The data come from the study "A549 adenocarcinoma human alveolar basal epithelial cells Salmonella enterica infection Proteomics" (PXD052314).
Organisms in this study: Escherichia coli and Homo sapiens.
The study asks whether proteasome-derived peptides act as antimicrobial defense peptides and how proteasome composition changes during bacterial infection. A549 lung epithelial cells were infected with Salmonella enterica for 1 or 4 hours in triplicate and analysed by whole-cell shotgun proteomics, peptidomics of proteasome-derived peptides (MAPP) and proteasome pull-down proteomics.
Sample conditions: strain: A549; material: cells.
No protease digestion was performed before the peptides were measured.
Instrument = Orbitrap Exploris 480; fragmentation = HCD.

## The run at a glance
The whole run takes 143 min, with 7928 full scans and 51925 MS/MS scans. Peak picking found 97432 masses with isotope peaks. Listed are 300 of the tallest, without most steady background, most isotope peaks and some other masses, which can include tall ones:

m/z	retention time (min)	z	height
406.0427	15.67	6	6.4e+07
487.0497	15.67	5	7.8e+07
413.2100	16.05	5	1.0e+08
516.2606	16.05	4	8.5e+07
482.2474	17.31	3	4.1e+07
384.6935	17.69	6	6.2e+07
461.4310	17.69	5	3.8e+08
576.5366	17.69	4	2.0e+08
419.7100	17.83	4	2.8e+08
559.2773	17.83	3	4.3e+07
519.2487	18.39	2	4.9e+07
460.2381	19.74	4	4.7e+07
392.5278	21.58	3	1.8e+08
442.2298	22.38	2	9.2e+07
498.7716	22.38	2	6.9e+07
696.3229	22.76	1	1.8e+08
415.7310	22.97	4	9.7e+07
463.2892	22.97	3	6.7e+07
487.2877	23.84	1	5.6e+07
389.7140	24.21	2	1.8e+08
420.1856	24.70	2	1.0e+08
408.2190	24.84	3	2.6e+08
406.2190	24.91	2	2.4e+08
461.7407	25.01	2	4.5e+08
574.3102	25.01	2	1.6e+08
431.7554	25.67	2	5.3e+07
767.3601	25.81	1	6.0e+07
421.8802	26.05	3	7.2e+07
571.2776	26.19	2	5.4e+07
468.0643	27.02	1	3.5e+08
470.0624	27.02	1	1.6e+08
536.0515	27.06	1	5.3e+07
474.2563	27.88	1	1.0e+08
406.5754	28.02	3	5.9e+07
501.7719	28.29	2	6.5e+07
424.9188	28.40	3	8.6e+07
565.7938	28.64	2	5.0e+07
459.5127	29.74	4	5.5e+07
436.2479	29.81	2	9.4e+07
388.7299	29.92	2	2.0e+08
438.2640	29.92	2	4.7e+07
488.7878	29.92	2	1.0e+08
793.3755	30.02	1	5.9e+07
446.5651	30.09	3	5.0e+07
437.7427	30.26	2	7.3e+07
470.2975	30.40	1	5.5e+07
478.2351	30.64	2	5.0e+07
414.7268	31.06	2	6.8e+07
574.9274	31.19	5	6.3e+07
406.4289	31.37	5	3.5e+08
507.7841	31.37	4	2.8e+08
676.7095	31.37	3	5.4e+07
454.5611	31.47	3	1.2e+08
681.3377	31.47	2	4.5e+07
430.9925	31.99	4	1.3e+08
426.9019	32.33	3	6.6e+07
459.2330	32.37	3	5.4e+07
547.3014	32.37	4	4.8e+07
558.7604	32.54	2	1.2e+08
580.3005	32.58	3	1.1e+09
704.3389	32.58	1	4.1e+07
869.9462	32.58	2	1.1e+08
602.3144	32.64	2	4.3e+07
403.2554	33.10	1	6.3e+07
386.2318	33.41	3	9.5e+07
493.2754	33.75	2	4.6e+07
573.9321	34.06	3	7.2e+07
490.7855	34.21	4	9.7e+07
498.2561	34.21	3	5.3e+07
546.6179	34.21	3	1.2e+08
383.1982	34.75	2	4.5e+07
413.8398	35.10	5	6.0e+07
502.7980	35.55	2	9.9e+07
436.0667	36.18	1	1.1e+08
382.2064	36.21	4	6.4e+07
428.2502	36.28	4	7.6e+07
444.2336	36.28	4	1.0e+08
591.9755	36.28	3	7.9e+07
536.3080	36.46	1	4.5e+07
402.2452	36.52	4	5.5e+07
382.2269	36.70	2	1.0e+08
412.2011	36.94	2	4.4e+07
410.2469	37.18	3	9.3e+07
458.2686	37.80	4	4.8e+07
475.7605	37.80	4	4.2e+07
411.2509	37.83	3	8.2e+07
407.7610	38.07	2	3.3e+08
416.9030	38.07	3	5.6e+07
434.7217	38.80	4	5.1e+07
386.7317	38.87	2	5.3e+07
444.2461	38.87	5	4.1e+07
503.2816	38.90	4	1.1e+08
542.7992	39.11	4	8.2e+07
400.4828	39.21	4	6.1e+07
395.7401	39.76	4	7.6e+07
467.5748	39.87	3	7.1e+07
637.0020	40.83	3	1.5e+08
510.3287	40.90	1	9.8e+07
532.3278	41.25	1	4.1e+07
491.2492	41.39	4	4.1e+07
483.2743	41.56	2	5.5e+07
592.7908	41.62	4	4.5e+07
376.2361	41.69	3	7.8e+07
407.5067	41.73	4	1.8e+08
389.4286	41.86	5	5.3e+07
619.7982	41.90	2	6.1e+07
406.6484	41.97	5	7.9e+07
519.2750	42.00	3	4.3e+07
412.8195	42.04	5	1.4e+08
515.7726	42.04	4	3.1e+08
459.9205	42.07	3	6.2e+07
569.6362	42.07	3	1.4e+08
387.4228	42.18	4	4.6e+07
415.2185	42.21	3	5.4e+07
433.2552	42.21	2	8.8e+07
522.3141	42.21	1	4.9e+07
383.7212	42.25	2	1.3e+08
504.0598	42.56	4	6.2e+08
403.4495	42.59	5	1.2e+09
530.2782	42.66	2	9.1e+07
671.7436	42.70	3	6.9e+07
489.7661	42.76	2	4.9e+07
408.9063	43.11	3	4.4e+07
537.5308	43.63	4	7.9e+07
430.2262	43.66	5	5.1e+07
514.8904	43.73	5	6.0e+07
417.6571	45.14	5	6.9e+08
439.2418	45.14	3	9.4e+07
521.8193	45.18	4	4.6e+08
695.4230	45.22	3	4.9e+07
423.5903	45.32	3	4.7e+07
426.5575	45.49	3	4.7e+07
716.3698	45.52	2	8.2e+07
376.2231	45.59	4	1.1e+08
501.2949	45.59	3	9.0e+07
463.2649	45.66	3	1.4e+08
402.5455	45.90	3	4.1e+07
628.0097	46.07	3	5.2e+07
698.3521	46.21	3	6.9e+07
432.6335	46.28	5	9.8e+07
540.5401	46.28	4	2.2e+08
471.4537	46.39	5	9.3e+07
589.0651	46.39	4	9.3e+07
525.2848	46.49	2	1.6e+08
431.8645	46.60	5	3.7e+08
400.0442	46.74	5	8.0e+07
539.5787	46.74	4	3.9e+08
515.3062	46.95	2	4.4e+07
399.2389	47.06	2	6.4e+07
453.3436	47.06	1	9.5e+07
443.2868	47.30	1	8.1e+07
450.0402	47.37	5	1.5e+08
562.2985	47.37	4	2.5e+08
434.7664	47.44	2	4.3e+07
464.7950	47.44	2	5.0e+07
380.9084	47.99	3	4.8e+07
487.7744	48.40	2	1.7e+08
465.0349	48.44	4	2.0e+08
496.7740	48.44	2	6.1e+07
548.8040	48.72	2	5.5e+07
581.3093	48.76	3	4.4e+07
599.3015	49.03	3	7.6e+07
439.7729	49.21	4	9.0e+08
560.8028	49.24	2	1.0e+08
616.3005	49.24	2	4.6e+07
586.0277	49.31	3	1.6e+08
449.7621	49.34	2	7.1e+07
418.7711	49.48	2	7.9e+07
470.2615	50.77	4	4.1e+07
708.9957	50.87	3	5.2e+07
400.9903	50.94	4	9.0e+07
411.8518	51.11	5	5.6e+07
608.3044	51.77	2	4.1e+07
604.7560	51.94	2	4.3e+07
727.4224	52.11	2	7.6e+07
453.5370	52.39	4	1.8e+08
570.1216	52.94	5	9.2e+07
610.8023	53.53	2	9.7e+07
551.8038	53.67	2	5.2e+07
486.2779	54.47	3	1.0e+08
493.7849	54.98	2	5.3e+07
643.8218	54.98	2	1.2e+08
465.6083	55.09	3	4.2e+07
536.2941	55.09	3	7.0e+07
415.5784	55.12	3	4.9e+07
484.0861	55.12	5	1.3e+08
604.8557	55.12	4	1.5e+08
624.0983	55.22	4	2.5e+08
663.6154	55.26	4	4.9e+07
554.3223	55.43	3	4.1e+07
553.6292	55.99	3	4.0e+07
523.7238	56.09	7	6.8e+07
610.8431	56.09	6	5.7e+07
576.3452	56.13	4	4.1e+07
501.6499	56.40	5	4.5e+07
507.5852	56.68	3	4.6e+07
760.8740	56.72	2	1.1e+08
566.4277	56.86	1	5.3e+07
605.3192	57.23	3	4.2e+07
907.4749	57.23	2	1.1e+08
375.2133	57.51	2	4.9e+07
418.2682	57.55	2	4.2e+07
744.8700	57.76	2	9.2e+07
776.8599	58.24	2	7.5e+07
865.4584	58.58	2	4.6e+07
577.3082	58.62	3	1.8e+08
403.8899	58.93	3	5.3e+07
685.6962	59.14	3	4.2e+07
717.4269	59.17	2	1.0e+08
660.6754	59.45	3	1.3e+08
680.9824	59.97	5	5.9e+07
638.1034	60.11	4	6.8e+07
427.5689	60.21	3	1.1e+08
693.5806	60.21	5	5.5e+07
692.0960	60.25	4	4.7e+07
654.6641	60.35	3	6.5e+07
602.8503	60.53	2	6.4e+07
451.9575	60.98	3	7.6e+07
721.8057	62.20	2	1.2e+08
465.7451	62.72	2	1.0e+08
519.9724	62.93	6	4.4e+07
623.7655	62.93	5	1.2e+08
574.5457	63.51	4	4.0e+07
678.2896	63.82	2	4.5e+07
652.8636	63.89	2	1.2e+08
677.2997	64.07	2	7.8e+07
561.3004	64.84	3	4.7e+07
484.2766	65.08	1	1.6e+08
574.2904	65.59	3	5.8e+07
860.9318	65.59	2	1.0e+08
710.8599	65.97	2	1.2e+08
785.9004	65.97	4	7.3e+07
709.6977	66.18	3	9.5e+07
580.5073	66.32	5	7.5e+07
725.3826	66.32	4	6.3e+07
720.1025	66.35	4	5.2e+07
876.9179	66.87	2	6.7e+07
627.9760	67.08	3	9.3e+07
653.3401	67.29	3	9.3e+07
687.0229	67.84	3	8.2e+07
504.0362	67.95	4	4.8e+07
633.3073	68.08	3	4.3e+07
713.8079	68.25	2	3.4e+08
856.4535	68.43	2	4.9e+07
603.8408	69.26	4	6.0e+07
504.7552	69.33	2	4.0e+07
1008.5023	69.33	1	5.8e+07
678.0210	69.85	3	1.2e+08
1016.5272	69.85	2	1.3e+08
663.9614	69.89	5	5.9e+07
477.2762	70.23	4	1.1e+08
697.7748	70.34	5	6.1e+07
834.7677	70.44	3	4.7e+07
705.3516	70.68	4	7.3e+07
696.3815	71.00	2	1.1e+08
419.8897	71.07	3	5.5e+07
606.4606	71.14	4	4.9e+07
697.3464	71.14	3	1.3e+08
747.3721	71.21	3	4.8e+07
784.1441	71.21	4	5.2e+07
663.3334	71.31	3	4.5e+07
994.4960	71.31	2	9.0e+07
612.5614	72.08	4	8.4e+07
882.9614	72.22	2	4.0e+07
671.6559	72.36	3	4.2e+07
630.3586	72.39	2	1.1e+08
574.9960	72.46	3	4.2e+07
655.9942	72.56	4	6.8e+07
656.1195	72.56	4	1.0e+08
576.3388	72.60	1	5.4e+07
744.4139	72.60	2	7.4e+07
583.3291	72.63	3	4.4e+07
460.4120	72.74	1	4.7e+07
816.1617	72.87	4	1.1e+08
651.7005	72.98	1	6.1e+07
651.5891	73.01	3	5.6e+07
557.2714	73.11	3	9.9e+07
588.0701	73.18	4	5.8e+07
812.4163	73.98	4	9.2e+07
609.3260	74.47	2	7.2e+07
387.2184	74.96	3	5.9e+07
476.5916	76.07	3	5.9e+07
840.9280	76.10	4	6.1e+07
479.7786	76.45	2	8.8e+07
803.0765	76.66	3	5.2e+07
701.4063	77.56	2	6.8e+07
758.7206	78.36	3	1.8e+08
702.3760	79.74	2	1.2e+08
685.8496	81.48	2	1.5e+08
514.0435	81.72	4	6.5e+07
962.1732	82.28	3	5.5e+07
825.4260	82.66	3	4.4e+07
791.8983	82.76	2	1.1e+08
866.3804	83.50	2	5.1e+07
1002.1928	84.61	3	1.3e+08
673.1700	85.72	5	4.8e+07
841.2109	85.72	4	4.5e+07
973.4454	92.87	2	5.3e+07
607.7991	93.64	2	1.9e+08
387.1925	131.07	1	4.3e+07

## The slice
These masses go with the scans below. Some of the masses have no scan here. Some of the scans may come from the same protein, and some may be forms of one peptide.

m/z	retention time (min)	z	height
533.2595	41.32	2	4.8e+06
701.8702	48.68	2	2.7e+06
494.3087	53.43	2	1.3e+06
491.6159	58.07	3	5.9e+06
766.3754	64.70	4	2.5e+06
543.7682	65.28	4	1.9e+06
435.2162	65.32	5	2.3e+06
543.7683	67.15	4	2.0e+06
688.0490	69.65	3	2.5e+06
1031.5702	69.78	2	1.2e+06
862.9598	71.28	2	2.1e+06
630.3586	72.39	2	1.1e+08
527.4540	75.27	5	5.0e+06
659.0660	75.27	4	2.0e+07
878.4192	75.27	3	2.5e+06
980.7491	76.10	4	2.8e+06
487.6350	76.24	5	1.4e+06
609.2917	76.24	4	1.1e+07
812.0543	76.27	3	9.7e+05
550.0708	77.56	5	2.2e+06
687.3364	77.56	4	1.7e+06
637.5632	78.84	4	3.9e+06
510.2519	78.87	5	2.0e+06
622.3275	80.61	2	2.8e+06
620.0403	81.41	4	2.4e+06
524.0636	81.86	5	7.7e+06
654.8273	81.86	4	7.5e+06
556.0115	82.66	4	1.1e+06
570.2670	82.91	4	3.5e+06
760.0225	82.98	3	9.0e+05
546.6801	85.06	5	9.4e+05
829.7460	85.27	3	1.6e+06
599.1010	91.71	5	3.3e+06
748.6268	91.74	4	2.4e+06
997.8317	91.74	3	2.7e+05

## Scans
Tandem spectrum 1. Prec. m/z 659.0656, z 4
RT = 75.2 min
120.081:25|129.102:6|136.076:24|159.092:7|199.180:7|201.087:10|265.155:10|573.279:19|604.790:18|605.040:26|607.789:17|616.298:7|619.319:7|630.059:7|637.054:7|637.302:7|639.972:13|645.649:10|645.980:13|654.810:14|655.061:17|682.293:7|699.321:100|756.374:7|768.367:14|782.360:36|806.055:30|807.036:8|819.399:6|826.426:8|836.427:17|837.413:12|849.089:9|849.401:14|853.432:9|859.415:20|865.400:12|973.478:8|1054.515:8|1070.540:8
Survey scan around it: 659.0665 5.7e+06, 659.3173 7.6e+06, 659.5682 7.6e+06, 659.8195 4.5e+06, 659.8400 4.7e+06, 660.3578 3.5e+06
Assigned peaks:
y7 836.427
y8 973.478
y9 1070.540
y15^3 645.649
b6 699.321
b10^2 607.789
b12^2 782.360
b19^3 806.055
y2-NH3 201.087
y7-NH3 819.399
b6-NH3 682.293
p-NH3^4 654.810
int(PFRDWY) 865.400
F immonium 120.081
Y immonium 136.076
W immonium 159.092
y15^3 M+1 645.980
p-NH3^4 M+1 655.061
Sequence: RGPSWDPFRDWYPHSRLFDQA
Confidence: good, 90%
Runners-up: nothing close

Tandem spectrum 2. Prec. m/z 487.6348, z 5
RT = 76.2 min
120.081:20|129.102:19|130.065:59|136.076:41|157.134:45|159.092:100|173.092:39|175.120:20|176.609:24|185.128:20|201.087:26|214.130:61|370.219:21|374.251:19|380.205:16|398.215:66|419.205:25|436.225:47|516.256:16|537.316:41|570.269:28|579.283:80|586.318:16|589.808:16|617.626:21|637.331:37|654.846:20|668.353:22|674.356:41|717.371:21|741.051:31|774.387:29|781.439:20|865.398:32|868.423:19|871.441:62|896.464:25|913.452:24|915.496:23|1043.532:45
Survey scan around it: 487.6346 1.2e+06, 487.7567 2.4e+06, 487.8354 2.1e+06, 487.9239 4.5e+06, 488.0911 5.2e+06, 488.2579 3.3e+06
Relative to scan 1, the neutral mass is about 199.10 Da lighter. Shifted by that mass, divided by the ion's charge: that scan's y7 to 637.331 (y5 here), y8 to 774.387 (y6 here), y9 to 871.441 (y7 here), y15^3 to 579.283 (y13^3 here).
Assigned peaks:
y5 637.331
y6 774.387
y7 871.441
y7^2 436.225
y13^2 868.423
y13^3 579.283
y14^3 617.626
b2 214.130
b4 398.215
b4-H2O 380.205
a4 370.219
int(FRD) 419.205
int(DPFR) 516.256
int(PFRDWY) 865.398
F immonium 120.081
Y immonium 136.076
W immonium 159.092
Sequence: RGPSWDPFRDWYPHSRLFD
Confidence: good, 90%
Runners-up: nothing close

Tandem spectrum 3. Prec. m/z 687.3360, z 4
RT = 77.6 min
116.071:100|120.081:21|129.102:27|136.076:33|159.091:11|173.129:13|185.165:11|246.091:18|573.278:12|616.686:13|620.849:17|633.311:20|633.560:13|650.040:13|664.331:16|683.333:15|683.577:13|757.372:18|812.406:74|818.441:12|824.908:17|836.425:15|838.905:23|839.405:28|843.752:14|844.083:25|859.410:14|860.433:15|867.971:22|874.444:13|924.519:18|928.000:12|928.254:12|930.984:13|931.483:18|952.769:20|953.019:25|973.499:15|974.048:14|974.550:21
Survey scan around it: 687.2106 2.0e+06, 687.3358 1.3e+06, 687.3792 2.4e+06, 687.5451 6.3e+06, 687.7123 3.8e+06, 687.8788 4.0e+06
Relative to scan 1, this peptide measures about 113.08 Da heavier. Recurring here: scan 1's y7 and y8. Shifted by that mass, divided by the ion's charge: scan 1's b6 to 812.406 (b7 here), b10^2 to 664.331 (b11^2 here), b12^2 to 838.905 (b13^2 here), b19^3 to 843.752 (b20^3 here).
Assigned peaks:
y7 836.425
y8 973.499
b7 812.406
b11^2 664.331
b12^2 757.372
b13^2 838.905
b20^3 843.752
F immonium 120.081
Y immonium 136.076
W immonium 159.091
b13^2 M+1 839.405
b20^3 M+1 844.083
Sequence: LRGPSWDPFRDWYPHSRLFDQA
Confidence: good, 90%
Runners-up: nothing close

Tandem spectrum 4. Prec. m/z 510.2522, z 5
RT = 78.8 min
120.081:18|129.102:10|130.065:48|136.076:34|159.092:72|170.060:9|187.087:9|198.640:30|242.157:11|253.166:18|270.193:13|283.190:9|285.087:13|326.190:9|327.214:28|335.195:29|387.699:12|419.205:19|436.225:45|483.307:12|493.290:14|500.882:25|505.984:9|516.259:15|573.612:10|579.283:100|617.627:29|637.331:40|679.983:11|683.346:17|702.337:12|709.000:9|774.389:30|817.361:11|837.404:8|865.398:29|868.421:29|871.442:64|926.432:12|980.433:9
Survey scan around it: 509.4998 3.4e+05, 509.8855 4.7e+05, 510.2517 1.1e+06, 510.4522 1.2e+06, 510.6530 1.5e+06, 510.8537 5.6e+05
Relative to scan 2, this peptide measures about 113.09 Da heavier. Shared peaks include scan 2's y5, y6, y7, y7^2, y13^2, y13^3 and y14^3. Moved by the same mass: scan 2's b2 to 327.214 (b3 here).
Assigned peaks:
y5 637.331
y6 774.389
y6^2 387.699
y7 871.442
y7^2 436.225
y13^2 868.421
y13^3 579.283
y14^3 617.627
b2 270.193
b3 327.214
b2-NH3 253.166
b5-H2O 493.290
int(FRD) 419.205
int(DPFR) 516.259
int(PFRDW) 702.337
int(PFRDWY) 865.398
F immonium 120.081
Y immonium 136.076
W immonium 159.092
Sequence: LRGPSWDPFRDWYPHSRLFD
Confidence: good, 90%
Runners-up: nothing close

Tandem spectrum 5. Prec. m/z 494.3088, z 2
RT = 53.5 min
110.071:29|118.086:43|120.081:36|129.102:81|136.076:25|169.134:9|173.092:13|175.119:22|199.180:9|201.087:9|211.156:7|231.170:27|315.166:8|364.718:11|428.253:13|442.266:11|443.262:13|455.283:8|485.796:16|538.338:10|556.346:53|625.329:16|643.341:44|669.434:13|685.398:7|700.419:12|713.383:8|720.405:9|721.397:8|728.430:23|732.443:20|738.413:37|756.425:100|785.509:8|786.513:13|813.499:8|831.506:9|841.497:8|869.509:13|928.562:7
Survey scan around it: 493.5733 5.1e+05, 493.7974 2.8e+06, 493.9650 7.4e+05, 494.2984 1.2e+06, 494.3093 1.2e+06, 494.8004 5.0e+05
Assigned peaks:
y1 175.119
y6 732.443
y7 831.506
b6 700.419
b7 813.499
a7 785.509
p-NH3^2 485.796
F immonium 120.081
Sequence: RVPFSLLR
Confidence: firm, 98%
Runners-up: nothing close

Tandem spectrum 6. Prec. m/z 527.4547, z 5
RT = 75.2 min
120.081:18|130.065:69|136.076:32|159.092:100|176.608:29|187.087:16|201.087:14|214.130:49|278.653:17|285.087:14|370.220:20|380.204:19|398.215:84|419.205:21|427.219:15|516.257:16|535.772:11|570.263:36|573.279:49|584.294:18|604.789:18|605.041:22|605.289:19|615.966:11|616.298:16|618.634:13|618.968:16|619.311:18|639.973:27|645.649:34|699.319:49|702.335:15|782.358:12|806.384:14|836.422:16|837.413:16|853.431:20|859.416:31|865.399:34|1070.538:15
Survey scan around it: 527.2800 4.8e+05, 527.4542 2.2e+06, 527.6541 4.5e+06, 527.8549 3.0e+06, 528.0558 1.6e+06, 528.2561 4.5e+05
The same neutral mass as scan 1, at another charge and at about the same time. The peaks in common include scan 1's b6, b12^2, y7, y9 and y15^3.
Assigned peaks:
y7 836.422
y9 1070.538
y9^2 535.772
y15^3 645.649
b2 214.130
b4 398.215
b5 584.294
b6 699.319
b12^2 782.358
y2-NH3 201.087
b4-H2O 380.204
a4 370.220
int(FRD) 419.205
int(DPFR) 516.257
int(PFRDW) 702.335
int(PFRDWY) 865.399
F immonium 120.081
Y immonium 136.076
W immonium 159.092
Sequence: RGPSWDPFRDWYPHSRLFDQA
Confidence: good, 90%
Runners-up: nothing close

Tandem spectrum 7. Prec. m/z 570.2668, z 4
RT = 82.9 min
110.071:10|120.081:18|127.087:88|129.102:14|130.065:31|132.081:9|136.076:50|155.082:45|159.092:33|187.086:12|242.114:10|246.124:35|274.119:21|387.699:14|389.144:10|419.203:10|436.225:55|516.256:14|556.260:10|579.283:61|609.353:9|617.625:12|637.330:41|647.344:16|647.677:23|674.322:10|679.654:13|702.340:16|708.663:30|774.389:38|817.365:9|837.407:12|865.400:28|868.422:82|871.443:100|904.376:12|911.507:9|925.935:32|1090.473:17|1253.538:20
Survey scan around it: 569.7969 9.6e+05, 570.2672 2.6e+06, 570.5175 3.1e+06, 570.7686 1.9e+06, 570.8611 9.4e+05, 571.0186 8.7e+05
Relative to scan 2, the neutral mass is about 156.10 Da lighter. The peaks in common include that scan's y5, y6, y7, y7^2, y13^2, y13^3 and y14^3. Moved by the same mass: that scan's b4 to 242.114 (b3 here).
Assigned peaks:
y5 637.330
y6 774.389
y6^2 387.699
y7 871.443
y7^2 436.225
y13^2 868.422
y13^3 579.283
y14^2 925.935
y14^3 617.625
y15^3 679.654
y16^3 708.663
b2 155.082
b3 242.114
a2 127.087
int(SW-CO) 246.124
int(SW) 274.119
int(SWD) 389.144
int(FRD) 419.203
int(DPFR) 516.256
int(PFRDW) 702.340
int(PFRDWY) 865.400
H immonium 110.071
F immonium 120.081
Y immonium 136.076
W immonium 159.092
Sequence: GPSWDPFRDWYPHSRLFD
Confidence: good, 90%
Runners-up: nothing close

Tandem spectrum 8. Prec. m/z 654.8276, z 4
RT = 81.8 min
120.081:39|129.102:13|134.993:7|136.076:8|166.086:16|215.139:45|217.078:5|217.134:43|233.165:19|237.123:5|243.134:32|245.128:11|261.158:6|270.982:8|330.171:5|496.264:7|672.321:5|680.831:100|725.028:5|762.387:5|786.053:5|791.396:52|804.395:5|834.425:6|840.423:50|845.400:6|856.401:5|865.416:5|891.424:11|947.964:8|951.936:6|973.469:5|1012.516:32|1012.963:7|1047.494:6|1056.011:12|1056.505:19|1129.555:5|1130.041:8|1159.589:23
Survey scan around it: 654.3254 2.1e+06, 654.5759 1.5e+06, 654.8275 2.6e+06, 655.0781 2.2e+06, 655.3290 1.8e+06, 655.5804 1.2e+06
Assigned peaks:
y4 496.264
y5^2 330.171
y6 845.400
y10^2 680.831
y15^2 951.936
y18^3 762.387
y19^3 791.396
y20^3 840.423
b2 245.128
y10-NH3^2 672.321
a2 217.134
F immonium 120.081
Y immonium 136.076
Sequence: PFSLLRGPSWDPFRDWYPHSR
Confidence: good, 90%
Runners-up: nothing close

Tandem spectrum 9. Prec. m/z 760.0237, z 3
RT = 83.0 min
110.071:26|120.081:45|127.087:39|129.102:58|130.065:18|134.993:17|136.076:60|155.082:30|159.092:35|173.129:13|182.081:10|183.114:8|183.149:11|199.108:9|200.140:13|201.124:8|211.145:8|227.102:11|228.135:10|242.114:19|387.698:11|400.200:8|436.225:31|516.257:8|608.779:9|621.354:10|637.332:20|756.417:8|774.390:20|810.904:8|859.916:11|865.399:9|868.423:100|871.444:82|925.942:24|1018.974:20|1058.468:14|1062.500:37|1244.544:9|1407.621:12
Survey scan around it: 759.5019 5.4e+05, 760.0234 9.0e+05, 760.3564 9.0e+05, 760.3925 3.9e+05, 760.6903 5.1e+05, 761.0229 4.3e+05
The same neutral mass as scan 7, at another charge and at about the same time. The peaks in common include that scan's b3, y5, y6, y6^2, y7, y7^2, y13^2 and y14^2.
Assigned peaks:
y5 637.332
y6 774.390
y6^2 387.698
y7 871.444
y7^2 436.225
y13^2 868.423
y14^2 925.942
y15^2 1018.974
y16^2 1062.500
b2 155.082
b3 242.114
b9 1058.468
b10 1244.544
b11 1407.621
y13-NH3^2 859.916
a2 127.087
int(DPFR) 516.257
int(PFRDWY) 865.399
H immonium 110.071
F immonium 120.081
Y immonium 136.076
W immonium 159.092
Sequence: GPSWDPFRDWYPHSRLFD
Confidence: firm, 99%
Runners-up: nothing close

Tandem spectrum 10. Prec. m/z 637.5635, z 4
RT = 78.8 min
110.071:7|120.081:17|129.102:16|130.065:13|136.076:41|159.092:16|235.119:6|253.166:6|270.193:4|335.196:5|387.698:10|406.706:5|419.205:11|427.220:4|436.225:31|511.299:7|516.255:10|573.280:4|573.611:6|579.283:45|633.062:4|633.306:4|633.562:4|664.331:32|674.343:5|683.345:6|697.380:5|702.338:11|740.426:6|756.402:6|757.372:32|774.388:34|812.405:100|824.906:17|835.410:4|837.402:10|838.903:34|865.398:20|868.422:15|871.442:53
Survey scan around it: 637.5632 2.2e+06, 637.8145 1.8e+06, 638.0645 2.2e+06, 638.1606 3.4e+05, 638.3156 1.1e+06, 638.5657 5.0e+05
Same neutral mass as scan 4, in a different charge state and at about the same time. Recurring here: scan 4's b2, y6, y6^2, y7, y7^2, y13^2 and y13^3.
Assigned peaks:
y6 774.388
y6^2 387.698
y7 871.442
y7^2 436.225
y13^2 868.422
y13^3 579.283
b2 270.193
b5 511.299
b6 697.380
b7 812.405
b7^2 406.706
b11^2 664.331
b12^2 757.372
b13^2 838.903
y7-H2O^2 427.220
b2-NH3 253.166
p-H2O^4 633.062
p-NH3^4 633.306
int(PH) 235.119
int(FRD) 419.205
int(DPFR) 516.255
int(PFRDW) 702.338
int(PFRDWY) 865.398
H immonium 110.071
F immonium 120.081
Y immonium 136.076
W immonium 159.092
p-NH3^4 M+1 633.562
Sequence: LRGPSWDPFRDWYPHSRLFD
Confidence: good, 90%
Runners-up: nothing close

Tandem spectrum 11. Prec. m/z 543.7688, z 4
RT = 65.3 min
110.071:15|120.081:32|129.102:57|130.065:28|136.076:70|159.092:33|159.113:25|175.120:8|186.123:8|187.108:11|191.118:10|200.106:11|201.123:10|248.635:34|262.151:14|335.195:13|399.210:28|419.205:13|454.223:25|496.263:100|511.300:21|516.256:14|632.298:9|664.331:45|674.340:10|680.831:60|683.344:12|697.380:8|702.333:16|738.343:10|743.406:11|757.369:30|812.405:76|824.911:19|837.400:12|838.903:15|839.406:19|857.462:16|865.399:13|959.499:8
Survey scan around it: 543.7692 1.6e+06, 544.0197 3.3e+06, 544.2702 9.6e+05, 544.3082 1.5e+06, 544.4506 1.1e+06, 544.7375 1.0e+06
Compared with scan 4, this peptide measures about 375.18 Da lighter. Moved by the same mass, divided by the ion's charge: scan 4's y5 to 262.151 (y2 here), y6 to 399.210 (y3 here), y6^2 to 200.106 (y3^2 here), y7 to 496.263 (y4 here), y7^2 to 248.635 (y4^2 here).
Assigned peaks:
y1 175.120
y2 262.151
y3 399.210
y3^2 200.106
y4 496.263
y4^2 248.635
y10^2 680.831
y10^3 454.223
y11^2 738.343
b5 511.300
b6 697.380
b7 812.405
b11^2 664.331
b12^2 757.369
b13^2 838.903
int(FRD) 419.205
int(DPFR) 516.256
int(PFRDW) 702.333
int(PFRDWY) 865.399
H immonium 110.071
F immonium 120.081
Y immonium 136.076
W immonium 159.092
b13^2 M+1 839.406
Sequence: LRGPSWDPFRDWYPHSR
Confidence: firm, 99%
Runners-up: nothing close

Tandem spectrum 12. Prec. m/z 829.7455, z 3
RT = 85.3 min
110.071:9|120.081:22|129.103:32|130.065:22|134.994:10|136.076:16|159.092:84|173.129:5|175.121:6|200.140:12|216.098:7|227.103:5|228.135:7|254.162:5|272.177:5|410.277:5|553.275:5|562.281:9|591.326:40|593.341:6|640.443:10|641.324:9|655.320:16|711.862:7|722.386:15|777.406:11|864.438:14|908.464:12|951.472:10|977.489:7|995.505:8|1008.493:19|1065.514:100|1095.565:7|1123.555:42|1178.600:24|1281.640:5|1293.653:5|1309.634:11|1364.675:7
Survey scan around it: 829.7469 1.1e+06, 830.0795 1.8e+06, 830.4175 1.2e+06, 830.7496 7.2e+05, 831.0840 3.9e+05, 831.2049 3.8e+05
Assigned peaks:
y1 175.121
y5 591.326
y6 777.406
y7 864.438
y8 951.472
y9 1008.493
y10 1065.514
y11 1178.600
y12 1364.675
b2 254.162
b5 593.341
b6 722.386
b7 908.464
b8 995.505
b9 1123.555
b9^2 562.281
b10 1309.634
b10^2 655.320
b11^2 711.862
b8-H2O 977.489
b9-H2O^2 553.275
a9 1095.565
a10 1281.640
int(SQ) 216.098
int(PE) 227.103
int(LGG) 228.135
Y immonium 136.076
W immonium 159.092
Sequence: PRLPEEWSQWLGGSSWPGYVR
Confidence: firm, 99%
Runners-up: nothing close

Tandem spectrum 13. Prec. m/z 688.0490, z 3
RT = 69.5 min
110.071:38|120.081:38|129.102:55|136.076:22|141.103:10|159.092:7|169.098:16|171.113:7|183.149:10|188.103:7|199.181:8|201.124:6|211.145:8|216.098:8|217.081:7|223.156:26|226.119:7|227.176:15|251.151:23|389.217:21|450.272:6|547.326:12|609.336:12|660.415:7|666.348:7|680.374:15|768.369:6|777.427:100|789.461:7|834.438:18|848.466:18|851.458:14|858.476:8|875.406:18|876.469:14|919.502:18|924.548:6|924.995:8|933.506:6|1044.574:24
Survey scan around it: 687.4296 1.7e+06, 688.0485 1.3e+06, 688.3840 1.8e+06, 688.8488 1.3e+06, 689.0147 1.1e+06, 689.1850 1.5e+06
Assigned peaks:
y5 609.336
y6 680.374
y7 777.427
y7^2 389.217
y8 848.466
y9 919.502
b2 211.145
b6 547.326
b7 660.415
b11 1044.574
b9-H2O 858.476
a2 183.149
int(PA-CO) 141.103
int(PA) 169.098
int(AV) 171.113
int(ES) 217.081
int(PPAAI) 450.272
Y immonium 136.076
Sequence: PLPPAAIESPAVAAPAYSRAL
Confidence: firm, 99%
Runners-up: nothing close

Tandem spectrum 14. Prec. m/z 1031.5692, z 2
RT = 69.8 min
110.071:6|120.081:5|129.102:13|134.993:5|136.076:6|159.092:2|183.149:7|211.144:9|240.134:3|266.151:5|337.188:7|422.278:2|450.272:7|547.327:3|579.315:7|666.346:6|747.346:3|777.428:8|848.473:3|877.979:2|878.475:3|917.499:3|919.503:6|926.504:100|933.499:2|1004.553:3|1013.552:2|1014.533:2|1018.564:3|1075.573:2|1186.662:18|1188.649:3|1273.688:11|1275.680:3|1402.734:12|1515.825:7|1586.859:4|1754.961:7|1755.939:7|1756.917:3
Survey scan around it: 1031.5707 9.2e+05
The same neutral mass as scan 13, at another charge and at about the same time. Shared peaks include scan 13's b2, b6, y7, y8 and y9.
Assigned peaks:
y7 777.428
y8 848.473
y9 919.503
y10 1018.564
y12 1186.662
y13 1273.688
y14 1402.734
y15 1515.825
y16 1586.859
y18 1754.961
y18^2 877.979
y19^2 926.504
b2 211.144
b6 547.327
y19-H2O^2 917.499
a2 183.149
int(PAA) 240.134
int(PPA) 266.151
int(PPAA) 337.188
int(PPAAI) 450.272
int(PPAAIE) 579.315
Y immonium 136.076
y18^2 M+1 878.475
Sequence: PLPPAAIESPAVAAPAYSRAL
Confidence: firm, 99%
Runners-up: nothing close

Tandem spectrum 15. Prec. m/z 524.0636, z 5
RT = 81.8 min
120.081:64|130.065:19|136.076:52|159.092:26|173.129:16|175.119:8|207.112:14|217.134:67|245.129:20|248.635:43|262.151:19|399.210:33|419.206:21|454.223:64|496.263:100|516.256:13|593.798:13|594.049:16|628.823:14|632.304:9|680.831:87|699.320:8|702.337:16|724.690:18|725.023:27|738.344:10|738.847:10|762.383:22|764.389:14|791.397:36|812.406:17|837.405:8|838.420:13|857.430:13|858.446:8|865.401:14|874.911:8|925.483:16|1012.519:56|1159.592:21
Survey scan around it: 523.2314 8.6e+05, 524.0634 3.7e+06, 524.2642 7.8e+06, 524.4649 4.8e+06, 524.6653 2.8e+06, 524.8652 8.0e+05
The same neutral mass as scan 8, at another charge and at about the same time. Recurring here: scan 8's b2, y4, y10^2, y18^3 and y19^3.
Assigned peaks:
y1 175.119
y2 262.151
y3 399.210
y4 496.263
y4^2 248.635
y9^2 632.304
y10^2 680.831
y10^3 454.223
y11^2 738.344
y17^3 724.690
y18^3 762.383
y19^3 791.397
b2 245.129
b11^2 628.823
a2 217.134
int(FRD) 419.206
int(DPFR) 516.256
int(PFRDW) 702.337
int(PFRDWY) 865.401
F immonium 120.081
Y immonium 136.076
W immonium 159.092
y17^3 M+1 725.023
y11^2 M+1 738.847
Sequence: PFSLLRGPSWDPFRDWYPHSR
Confidence: firm, 99%
Runners-up: nothing close

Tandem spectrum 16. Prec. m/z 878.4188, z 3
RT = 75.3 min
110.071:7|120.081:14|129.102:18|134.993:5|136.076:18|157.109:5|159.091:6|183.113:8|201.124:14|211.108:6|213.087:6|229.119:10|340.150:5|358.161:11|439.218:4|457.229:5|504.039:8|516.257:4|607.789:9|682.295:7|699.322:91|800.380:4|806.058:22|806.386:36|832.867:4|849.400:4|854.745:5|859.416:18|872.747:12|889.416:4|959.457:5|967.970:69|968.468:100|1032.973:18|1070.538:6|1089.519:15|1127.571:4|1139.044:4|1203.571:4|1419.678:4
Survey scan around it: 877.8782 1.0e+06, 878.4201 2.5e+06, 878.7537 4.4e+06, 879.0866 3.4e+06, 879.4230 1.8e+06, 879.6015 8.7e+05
The same neutral mass as scan 1, at another charge and at about the same time. Recurring here: that scan's b6, b10^2 and y9.
Assigned peaks:
y9 1070.538
y11 1419.678
y15^2 967.970
b6 699.322
b10^2 607.789
y15-NH3^2 959.457
b6-NH3 682.295
p-NH3^3 872.747
int(DP) 213.087
int(DPFR) 516.257
H immonium 110.071
F immonium 120.081
Y immonium 136.076
W immonium 159.091
y15^2 M+1 968.468
Sequence: RGPSWDPFRDWYPHSRLFDQA
Confidence: tentative, 60%
Runners-up: nothing close

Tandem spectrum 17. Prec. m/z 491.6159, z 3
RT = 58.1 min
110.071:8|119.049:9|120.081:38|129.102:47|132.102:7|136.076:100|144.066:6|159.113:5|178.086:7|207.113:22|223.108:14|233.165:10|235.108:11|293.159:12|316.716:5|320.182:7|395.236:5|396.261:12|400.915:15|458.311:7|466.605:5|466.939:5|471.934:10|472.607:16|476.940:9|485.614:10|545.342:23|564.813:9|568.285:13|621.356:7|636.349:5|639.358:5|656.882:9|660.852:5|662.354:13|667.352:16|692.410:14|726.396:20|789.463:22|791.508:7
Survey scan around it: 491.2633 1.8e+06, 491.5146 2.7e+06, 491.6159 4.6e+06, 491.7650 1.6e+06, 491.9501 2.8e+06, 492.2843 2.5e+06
Assigned peaks:
y4 458.311
y5 545.342
y6 692.410
y7 789.463
y7^2 395.236
y10^3 400.915
b1 144.066
b4^2 293.159
b9^2 564.813
b10^2 621.356
y11-NH3^2 656.882
b4-NH3 568.285
b5-NH3 667.352
p-H2O^3 485.614
F immonium 120.081
Sequence: [Acetyl]-TERRVPFSLLRG
Confidence: firm, 99%
Runners-up: nothing close

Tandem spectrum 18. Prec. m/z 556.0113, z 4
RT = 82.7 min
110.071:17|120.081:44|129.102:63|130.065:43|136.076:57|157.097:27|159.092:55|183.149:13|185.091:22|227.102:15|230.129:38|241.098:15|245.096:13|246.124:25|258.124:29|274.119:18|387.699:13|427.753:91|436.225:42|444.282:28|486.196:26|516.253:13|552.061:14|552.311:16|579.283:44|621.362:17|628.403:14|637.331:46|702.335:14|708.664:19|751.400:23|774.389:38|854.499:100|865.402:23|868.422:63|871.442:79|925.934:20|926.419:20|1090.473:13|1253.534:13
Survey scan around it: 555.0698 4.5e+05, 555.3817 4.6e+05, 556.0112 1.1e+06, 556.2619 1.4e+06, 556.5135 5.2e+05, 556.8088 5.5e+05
Compared with scan 7, this peptide measures about 57.02 Da lighter. The peaks in common include that scan's y6, y6^2, y7, y7^2, y13^2, y13^3, y14^2 and y16^3. Moved by the same mass: scan 7's b3 to 185.091 (b2 here).
Assigned peaks:
y5 637.331
y6 774.389
y6^2 387.699
y7 871.442
y7^2 436.225
y13^2 868.422
y13^3 579.283
y14^2 925.934
y16^3 708.664
b2 185.091
b4 486.196
a2 157.097
int(SW-CO) 246.124
int(SW) 274.119
int(DPFR) 516.253
int(PFRDW) 702.335
int(PFRDWY) 865.402
H immonium 110.071
F immonium 120.081
Y immonium 136.076
W immonium 159.092
Sequence: PSWDPFRDWYPHSRLFD
Confidence: good, 90%
Runners-up: nothing close

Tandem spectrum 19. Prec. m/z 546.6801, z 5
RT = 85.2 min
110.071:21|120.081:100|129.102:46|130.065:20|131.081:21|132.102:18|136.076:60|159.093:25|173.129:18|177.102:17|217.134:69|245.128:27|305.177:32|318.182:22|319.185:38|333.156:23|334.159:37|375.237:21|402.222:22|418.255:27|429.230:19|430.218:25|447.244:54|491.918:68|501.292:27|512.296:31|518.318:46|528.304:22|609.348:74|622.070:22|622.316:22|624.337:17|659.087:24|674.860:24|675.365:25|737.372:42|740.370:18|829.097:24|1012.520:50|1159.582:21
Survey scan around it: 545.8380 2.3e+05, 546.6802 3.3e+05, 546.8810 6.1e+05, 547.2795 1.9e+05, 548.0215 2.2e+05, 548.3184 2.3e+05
Relative to scan 15, the neutral mass is about 113.08 Da heavier. Recurring here: scan 15's b2. Moved by the same mass, divided by the ion's charge: that scan's y2 to 375.237 (y3 here), y3 to 512.296 (y4 here), y4 to 609.348 (y5 here), y4^2 to 305.177 (y5^2 here), y10^2 to 737.372 (y11^2 here).
Assigned peaks:
y1 132.102
y3 375.237
y4 512.296
y5 609.348
y5^2 305.177
y11^2 737.372
y11^3 491.918
y20^3 829.097
b2 245.128
a2 217.134
H immonium 110.071
F immonium 120.081
Y immonium 136.076
W immonium 159.093
Sequence: PFSLLRGPSWDPFRDWYPHSRL
Confidence: good, 90%
Runners-up: nothing close

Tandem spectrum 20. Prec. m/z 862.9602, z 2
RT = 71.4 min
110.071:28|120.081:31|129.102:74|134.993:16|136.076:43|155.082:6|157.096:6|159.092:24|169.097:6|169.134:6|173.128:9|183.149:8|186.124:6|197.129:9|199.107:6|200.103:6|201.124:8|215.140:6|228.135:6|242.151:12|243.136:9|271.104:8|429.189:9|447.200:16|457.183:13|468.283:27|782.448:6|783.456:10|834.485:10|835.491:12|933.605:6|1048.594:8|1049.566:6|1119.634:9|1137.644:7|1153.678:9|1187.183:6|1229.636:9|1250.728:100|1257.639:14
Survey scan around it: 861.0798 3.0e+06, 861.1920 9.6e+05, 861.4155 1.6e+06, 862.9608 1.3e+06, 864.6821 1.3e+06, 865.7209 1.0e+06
Assigned peaks:
y5 468.283
y11 1153.678
y12 1250.728
b12 1257.639
b4-H2O 271.104
b5-H2O 457.183
int(PG) 155.082
int(PA) 169.097
Y immonium 136.076
W immonium 159.092
Sequence: GGSSWPGYVRPLPPAAI
Confidence: good, 90%
Runners-up: nothing close

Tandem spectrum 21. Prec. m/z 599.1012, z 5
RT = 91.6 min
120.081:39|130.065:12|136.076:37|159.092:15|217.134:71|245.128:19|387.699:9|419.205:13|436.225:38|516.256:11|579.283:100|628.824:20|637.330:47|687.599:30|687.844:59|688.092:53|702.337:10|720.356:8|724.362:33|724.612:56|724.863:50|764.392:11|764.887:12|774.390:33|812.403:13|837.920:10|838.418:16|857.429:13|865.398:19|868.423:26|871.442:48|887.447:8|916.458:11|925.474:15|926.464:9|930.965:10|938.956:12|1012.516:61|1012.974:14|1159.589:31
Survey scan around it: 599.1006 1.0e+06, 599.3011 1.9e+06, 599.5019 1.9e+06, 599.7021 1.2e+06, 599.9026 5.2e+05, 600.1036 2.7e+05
Relative to scan 19, this peptide measures about 262.11 Da heavier. Shared peaks include scan 19's b2. Shifted by that mass, divided by the ion's charge: scan 19's y3 to 637.330 (y5 here), y4 to 774.390 (y6 here), y5 to 871.442 (y7 here), y5^2 to 436.225 (y7^2 here), y11^2 to 868.423 (y13^2 here).
Assigned peaks:
y5 637.330
y6 774.390
y6^2 387.699
y7 871.442
y7^2 436.225
y13^2 868.423
y13^3 579.283
y21^3 887.447
y22^3 916.458
b2 245.128
b11^2 628.824
a2 217.134
int(FRD) 419.205
int(DPFR) 516.256
int(PFRDW) 702.337
int(PFRDWY) 865.398
F immonium 120.081
Y immonium 136.076
W immonium 159.092
Sequence: PFSLLRGPSWDPFRDWYPHSRLFD
Confidence: good, 90%
Runners-up: nothing close

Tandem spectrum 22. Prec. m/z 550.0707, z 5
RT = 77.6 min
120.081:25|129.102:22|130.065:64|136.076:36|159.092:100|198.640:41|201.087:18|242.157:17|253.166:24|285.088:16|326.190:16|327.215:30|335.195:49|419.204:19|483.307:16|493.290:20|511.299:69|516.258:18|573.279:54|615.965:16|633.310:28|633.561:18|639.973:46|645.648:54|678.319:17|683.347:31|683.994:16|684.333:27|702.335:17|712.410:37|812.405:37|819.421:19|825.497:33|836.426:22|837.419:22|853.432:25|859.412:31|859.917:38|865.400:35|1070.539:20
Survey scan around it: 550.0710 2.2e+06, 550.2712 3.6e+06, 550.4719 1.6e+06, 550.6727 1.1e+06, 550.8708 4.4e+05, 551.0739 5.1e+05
Against scan 6, the neutral mass is about 113.08 Da heavier. Recurring here: scan 6's y7, y9 and y15^3. Shifted by that mass: that scan's b2 to 327.215 (b3 here), b4 to 511.299 (b5 here), b6 to 812.405 (b7 here).
Assigned peaks:
y7 836.426
y9 1070.539
y15^3 645.648
y16^3 683.994
b3 327.215
b5 511.299
b7 812.405
y2-NH3 201.087
b2-NH3 253.166
b5-H2O 493.290
a5 483.307
int(FRD) 419.204
int(DPFR) 516.258
int(PFRDW) 702.335
int(PFRDWY) 865.400
F immonium 120.081
Y immonium 136.076
W immonium 159.092
y16^3 M+1 684.333
Sequence: LRGPSWDPFRDWYPHSRLFDQA
Confidence: good, 90%
Runners-up: nothing close

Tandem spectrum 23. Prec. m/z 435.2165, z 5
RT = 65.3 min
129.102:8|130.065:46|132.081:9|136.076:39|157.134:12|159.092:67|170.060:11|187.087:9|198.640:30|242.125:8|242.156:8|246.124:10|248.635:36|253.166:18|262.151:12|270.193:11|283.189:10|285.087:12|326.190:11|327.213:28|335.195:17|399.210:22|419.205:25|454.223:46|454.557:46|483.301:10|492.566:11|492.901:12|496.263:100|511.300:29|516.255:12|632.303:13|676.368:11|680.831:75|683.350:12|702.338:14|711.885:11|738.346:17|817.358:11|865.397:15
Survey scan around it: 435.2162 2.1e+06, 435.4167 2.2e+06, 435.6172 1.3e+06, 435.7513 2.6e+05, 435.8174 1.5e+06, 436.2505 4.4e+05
The same neutral mass as scan 11, at another charge and at about the same time. The peaks in common include scan 11's b5, y2, y3, y4, y4^2, y10^2, y10^3 and y11^2.
Assigned peaks:
y2 262.151
y3 399.210
y4 496.263
y4^2 248.635
y9^2 632.303
y10^2 680.831
y10^3 454.223
y11^2 738.346
y11^3 492.566
b2 270.193
b3 327.213
b5 511.300
b2-NH3 253.166
a5 483.301
int(FRD) 419.205
int(DPFR) 516.255
int(PFRDW) 702.338
int(PFRDWY) 865.397
Y immonium 136.076
W immonium 159.092
y10^3 M+1 454.557
y11^3 M+1 492.901
Sequence: LRGPSWDPFRDWYPHSR
Confidence: firm, 99%
Runners-up: nothing close

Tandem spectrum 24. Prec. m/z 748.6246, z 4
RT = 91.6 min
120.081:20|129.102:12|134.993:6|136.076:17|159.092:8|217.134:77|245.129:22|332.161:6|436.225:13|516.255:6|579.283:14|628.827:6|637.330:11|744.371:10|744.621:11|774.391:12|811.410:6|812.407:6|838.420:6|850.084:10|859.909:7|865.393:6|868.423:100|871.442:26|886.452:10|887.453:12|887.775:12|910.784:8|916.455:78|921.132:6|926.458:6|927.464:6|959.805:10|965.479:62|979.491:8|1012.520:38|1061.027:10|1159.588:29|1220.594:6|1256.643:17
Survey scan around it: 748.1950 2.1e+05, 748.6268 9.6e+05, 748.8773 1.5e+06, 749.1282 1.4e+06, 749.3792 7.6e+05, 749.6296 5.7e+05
Same neutral mass as scan 21, at another charge and at about the same time. Shared peaks include scan 21's y5, y6, y7, y7^2, y13^2, y13^3, y21^3 and y22^3.
Assigned peaks:
y5 637.330
y6 774.391
y7 871.442
y7^2 436.225
y9 1220.594
y13^2 868.423
y13^3 579.283
y21^3 887.453
y22^3 916.455
y23^3 965.479
b2 245.129
b3 332.161
b11 1256.643
b11^2 628.827
b15^2 886.452
b16^2 979.491
b17^2 1061.027
y13-NH3^2 859.909
a2 217.134
p-NH3^4 744.371
int(DPFR) 516.255
F immonium 120.081
Y immonium 136.076
W immonium 159.092
p-NH3^4 M+1 744.621
Sequence: PFSLLRGPSWDPFRDWYPHSRLFD
Confidence: good, 90%
Runners-up: nothing close

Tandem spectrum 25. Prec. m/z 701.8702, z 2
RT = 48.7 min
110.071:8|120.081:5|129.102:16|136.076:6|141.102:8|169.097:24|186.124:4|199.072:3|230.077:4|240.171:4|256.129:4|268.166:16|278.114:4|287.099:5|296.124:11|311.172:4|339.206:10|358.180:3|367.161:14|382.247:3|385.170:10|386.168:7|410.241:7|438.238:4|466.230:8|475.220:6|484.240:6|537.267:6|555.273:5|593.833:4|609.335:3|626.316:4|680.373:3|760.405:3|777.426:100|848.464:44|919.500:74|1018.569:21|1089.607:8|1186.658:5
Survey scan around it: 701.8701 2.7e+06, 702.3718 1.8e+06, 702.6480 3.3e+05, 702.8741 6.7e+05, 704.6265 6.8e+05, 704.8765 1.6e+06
Relative to scan 14, the neutral mass is about 659.40 Da lighter. The peaks in common include scan 14's y7, y8, y9, y10 and y12.
Assigned peaks:
y5 609.335
y6 680.373
y7 777.426
y8 848.464
y9 919.500
y10 1018.569
y11 1089.607
y12 1186.658
y12^2 593.833
b4 385.170
b5 484.240
b6 555.273
b7 626.316
y7-NH3 760.405
b2-H2O 199.072
b3-H2O 296.124
b4-H2O 367.161
b5-H2O 466.230
b6-H2O 537.267
int(PA-CO) 141.102
int(PA) 169.097
int(SPA) 256.129
int(PAV) 268.166
int(AAPA) 311.172
int(PAVA) 339.206
int(PAVAA) 410.241
Y immonium 136.076
Sequence: ESPAVAAPAYSRAL
Confidence: firm, 99%
Runners-up: nothing close

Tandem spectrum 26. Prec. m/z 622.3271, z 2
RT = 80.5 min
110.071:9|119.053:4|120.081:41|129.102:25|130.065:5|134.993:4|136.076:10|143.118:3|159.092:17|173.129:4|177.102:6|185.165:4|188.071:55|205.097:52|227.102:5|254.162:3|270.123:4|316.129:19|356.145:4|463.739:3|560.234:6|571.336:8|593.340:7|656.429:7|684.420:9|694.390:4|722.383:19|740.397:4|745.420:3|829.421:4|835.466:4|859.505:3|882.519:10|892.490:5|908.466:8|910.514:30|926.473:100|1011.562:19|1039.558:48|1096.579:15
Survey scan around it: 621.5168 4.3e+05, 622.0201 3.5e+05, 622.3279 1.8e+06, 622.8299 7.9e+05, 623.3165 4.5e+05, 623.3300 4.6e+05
Assigned peaks:
y4 560.234
y6 829.421
y7 926.473
y7^2 463.739
y9 1096.579
b2 205.097
b5 571.336
b6 684.420
b8 910.514
b9 1039.558
y2-H2O 316.129
y7-H2O 908.466
a2 177.102
a6 656.429
a8 882.519
a9 1011.562
int(PE) 227.102
int(PR) 254.162
int(PEE) 356.145
int(PRLPE) 593.340
int(PRLPEE) 722.383
F immonium 120.081
W immonium 159.092
Sequence: FGLPRLPEEW
Confidence: firm, 99%
Runners-up: nothing close

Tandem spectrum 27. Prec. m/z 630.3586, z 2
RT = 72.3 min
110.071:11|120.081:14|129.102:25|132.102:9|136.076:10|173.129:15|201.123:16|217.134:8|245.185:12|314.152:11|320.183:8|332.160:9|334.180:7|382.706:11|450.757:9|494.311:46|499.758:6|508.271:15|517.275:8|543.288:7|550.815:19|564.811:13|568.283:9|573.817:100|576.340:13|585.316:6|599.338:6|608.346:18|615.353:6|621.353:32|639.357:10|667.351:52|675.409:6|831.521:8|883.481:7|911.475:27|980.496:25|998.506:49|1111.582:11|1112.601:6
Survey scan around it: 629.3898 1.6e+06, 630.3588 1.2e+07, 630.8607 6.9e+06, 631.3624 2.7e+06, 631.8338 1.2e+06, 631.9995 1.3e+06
Against scan 17, the neutral mass is about 213.12 Da lighter. Recurring here: scan 17's b9^2. Shifted by that mass: that scan's y4 to 245.185 (y2 here), y7 to 576.340 (y5 here).
Assigned peaks:
y1 132.102
y2 245.185
y5 576.340
y6 675.409
y7 831.521
y8^2 494.311
b4 585.316
b8^2 508.271
b9^2 564.811
b4-NH3 568.283
b5-NH3 667.351
b5-NH3^2 334.180
b6-NH3^2 382.706
b7-NH3 911.475
b8-NH3 998.506
b8-NH3^2 499.758
b9-NH3 1111.582
p-H2O^2 621.353
int(SL-CO) 173.129
int(SL) 201.123
int(PFS-H2O) 314.152
int(PFS) 332.160
F immonium 120.081
Sequence: [Acetyl]-TERRVPFSLL
Confidence: firm, 99%
Runners-up: nothing close

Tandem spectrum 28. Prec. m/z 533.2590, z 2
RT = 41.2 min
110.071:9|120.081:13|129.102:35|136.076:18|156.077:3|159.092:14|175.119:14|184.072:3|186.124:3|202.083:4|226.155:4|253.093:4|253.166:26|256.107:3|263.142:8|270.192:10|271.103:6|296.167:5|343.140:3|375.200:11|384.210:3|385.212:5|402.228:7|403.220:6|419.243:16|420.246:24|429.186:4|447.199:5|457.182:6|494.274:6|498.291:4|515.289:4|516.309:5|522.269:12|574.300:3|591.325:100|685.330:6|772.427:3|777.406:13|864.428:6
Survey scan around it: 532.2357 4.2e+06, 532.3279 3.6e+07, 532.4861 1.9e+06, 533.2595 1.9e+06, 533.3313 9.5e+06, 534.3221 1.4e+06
Compared with scan 12, this peptide measures about 1421.71 Da lighter. The peaks in common include scan 12's y1, y5 and y6.
Assigned peaks:
y1 175.119
y4 494.274
y5 591.325
y5^2 296.167
y6 777.406
b3 202.083
y3-H2O 419.243
y5-NH3 574.300
b3-H2O 184.072
b4-H2O 271.103
b5-H2O 457.182
int(YV) 263.142
Y immonium 136.076
W immonium 159.092
Sequence: GGSSWPGYVR
Confidence: firm, 99%
Runners-up: nothing close

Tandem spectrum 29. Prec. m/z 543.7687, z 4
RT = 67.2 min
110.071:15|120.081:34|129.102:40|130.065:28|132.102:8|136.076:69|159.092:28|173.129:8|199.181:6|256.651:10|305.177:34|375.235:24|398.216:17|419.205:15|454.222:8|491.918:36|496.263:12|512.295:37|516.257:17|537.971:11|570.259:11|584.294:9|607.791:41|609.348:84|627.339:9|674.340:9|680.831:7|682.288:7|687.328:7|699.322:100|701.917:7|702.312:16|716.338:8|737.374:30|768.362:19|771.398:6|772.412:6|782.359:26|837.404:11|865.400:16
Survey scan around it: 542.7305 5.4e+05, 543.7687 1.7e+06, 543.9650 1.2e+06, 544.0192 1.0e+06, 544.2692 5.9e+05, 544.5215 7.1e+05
Relative to scan 2, the neutral mass is about 262.09 Da lighter. The peaks in common include that scan's b4. Shifted by that mass, divided by the ion's charge: that scan's y5 to 375.235 (y3 here), y6 to 512.295 (y4 here), y7 to 609.348 (y5 here), y7^2 to 305.177 (y5^2 here), y13^2 to 737.374 (y11^2 here).
Assigned peaks:
y1 132.102
y3 375.235
y4 512.295
y4^2 256.651
y5 609.348
y5^2 305.177
y6 772.412
y11^2 737.374
y11^3 491.918
b4 398.216
b5 584.294
b6 699.322
b10^2 607.791
b12^2 782.359
b6-NH3 682.288
int(FRD) 419.205
int(DPFR) 516.257
int(PFRDWY) 865.400
H immonium 110.071
F immonium 120.081
Y immonium 136.076
W immonium 159.092
Sequence: RGPSWDPFRDWYPHSRL
Confidence: firm, 99%
Runners-up: nothing close

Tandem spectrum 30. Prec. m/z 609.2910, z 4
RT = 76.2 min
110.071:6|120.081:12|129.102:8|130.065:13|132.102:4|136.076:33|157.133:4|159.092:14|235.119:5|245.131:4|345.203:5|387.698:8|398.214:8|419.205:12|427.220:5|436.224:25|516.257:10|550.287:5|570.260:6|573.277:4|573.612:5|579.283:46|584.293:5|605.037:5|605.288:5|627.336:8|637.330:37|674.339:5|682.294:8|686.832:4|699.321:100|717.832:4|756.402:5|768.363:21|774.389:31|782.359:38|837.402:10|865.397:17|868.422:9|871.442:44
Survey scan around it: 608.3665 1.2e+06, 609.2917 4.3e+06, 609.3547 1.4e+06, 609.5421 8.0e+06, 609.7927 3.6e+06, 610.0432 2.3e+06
Same neutral mass as scan 2, at another charge and at about the same time. Recurring here: scan 2's b4, y5, y6, y7, y7^2, y13^2 and y13^3.
Assigned peaks:
y5 637.330
y6 774.389
y6^2 387.698
y7 871.442
y7^2 436.224
y13^2 868.422
y13^3 579.283
b4 398.214
b5 584.293
b6 699.321
b12^2 782.359
y7-H2O^2 427.220
b6-NH3 682.294
p-NH3^4 605.037
int(PH) 235.119
int(FRD) 419.205
int(DPFR) 516.257
int(PFRDWY) 865.397
H immonium 110.071
F immonium 120.081
Y immonium 136.076
W immonium 159.092
p-NH3^4 M+1 605.288
Sequence: RGPSWDPFRDWYPHSRLFD
Confidence: good, 90%
Runners-up: nothing close

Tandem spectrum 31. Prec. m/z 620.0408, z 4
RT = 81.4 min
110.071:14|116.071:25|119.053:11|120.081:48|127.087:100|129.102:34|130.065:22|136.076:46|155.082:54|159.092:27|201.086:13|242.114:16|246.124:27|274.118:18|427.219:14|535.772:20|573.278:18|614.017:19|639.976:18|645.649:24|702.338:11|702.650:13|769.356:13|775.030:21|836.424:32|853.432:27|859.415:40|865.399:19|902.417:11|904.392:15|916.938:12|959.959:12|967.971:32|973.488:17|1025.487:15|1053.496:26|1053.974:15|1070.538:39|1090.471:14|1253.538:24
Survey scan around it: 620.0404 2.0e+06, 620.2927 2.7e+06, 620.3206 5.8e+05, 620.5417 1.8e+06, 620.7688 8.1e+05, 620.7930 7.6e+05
Against scan 1, this peptide measures about 156.10 Da lighter. Recurring here: that scan's y7, y8, y9 and y15^3.
Assigned peaks:
y7 836.424
y8 973.488
y9 1070.538
y9^2 535.772
y15^2 967.971
y15^3 645.649
y16^2 1025.487
y18^3 775.030
b2 155.082
b3 242.114
y2-NH3 201.086
a2 127.087
int(SW-CO) 246.124
int(SW) 274.118
int(PFRDW) 702.338
int(PFRDWY) 865.399
H immonium 110.071
F immonium 120.081
Y immonium 136.076
W immonium 159.092
Sequence: GPSWDPFRDWYPHSRLFDQA
Confidence: good, 90%
Runners-up: nothing close

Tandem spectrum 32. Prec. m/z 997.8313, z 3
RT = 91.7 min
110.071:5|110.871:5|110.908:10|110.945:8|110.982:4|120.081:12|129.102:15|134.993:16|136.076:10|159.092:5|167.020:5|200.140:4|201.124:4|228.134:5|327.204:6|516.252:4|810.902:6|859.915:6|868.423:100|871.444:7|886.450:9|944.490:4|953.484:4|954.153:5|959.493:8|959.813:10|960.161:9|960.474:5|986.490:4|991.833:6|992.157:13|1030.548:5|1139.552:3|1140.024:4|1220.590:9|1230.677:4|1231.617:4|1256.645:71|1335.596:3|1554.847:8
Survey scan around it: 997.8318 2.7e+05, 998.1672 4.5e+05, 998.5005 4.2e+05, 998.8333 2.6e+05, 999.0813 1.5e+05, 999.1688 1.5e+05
The same neutral mass as scan 24, at another charge and at about the same time. The peaks in common include that scan's b11, b15^2, y7, y9 and y13^2.
Assigned peaks:
y7 871.444
y9 1220.590
y13^2 868.423
b11 1256.645
b15^2 886.450
y13-NH3^2 859.915
p-H2O^3 991.833
p-NH3^3 992.157
int(SL) 201.124
H immonium 110.071
F immonium 120.081
Y immonium 136.076
W immonium 159.092
Sequence: PFSLLRGPSWDPFRDWYPHSRLFD
Confidence: tentative, 60%
Runners-up: nothing close

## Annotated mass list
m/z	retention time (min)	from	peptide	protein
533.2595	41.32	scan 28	GGSSWPGYVR	HSPB1
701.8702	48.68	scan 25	ESPAVAAPAYSRAL	HSPB1
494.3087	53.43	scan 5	RVPFSLLR	HSPB1
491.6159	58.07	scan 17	[Acetyl]-TERRVPFSLLRG	HSPB1
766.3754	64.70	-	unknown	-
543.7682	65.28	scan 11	LRGPSWDPFRDWYPHSR	HSPB1
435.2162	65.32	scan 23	LRGPSWDPFRDWYPHSR	HSPB1
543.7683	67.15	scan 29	RGPSWDPFRDWYPHSRL	HSPB1
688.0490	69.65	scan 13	PLPPAAIESPAVAAPAYSRAL	HSPB1
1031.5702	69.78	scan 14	PLPPAAIESPAVAAPAYSRAL	HSPB1
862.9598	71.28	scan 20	GGSSWPGYVRPLPPAAI	HSPB1
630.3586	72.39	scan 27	[Acetyl]-TERRVPFSLL	HSPB1
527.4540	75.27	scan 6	RGPSWDPFRDWYPHSRLFDQA	HSPB1
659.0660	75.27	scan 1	RGPSWDPFRDWYPHSRLFDQA	HSPB1
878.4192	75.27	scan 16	RGPSWDPFRDWYPHSRLFDQA (uncertain)	HSPB1, if the peptide is right
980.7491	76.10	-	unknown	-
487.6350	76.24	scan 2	RGPSWDPFRDWYPHSRLFD	HSPB1
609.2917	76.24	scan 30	RGPSWDPFRDWYPHSRLFD	HSPB1
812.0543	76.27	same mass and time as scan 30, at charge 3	RGPSWDPFRDWYPHSRLFD	HSPB1
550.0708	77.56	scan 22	LRGPSWDPFRDWYPHSRLFDQA	HSPB1
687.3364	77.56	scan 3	LRGPSWDPFRDWYPHSRLFDQA	HSPB1
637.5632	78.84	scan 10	LRGPSWDPFRDWYPHSRLFD	HSPB1
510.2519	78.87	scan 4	LRGPSWDPFRDWYPHSRLFD	HSPB1
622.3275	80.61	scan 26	FGLPRLPEEW	HSPB1
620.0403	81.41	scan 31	GPSWDPFRDWYPHSRLFDQA	HSPB1
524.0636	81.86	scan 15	PFSLLRGPSWDPFRDWYPHSR	HSPB1
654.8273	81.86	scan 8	PFSLLRGPSWDPFRDWYPHSR	HSPB1
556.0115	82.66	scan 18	PSWDPFRDWYPHSRLFD	HSPB1
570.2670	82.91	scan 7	GPSWDPFRDWYPHSRLFD	HSPB1
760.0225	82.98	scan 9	GPSWDPFRDWYPHSRLFD	HSPB1
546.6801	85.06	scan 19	PFSLLRGPSWDPFRDWYPHSRL	HSPB1
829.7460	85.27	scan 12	PRLPEEWSQWLGGSSWPGYVR	HSPB1
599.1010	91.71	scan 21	PFSLLRGPSWDPFRDWYPHSRLFD	HSPB1
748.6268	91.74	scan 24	PFSLLRGPSWDPFRDWYPHSRLFD	HSPB1
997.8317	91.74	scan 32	PFSLLRGPSWDPFRDWYPHSRLFD (uncertain)	HSPB1, if the peptide is right

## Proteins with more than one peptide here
- Scans 1, 2, 3, 4, 5, 6, 7, 8, 9, 10, 11, 12, 13, 14, 15, 17, 18, 19, 20, 21, 22, 23, 24, 25, 26, 27, 28, 29, 30 and 31: 21 peptides of Heat shock protein beta-1 (HSPB1, P04792). These scans cover residues 2-77 of its 205 residues. Scans 16 and 32 may belong here too.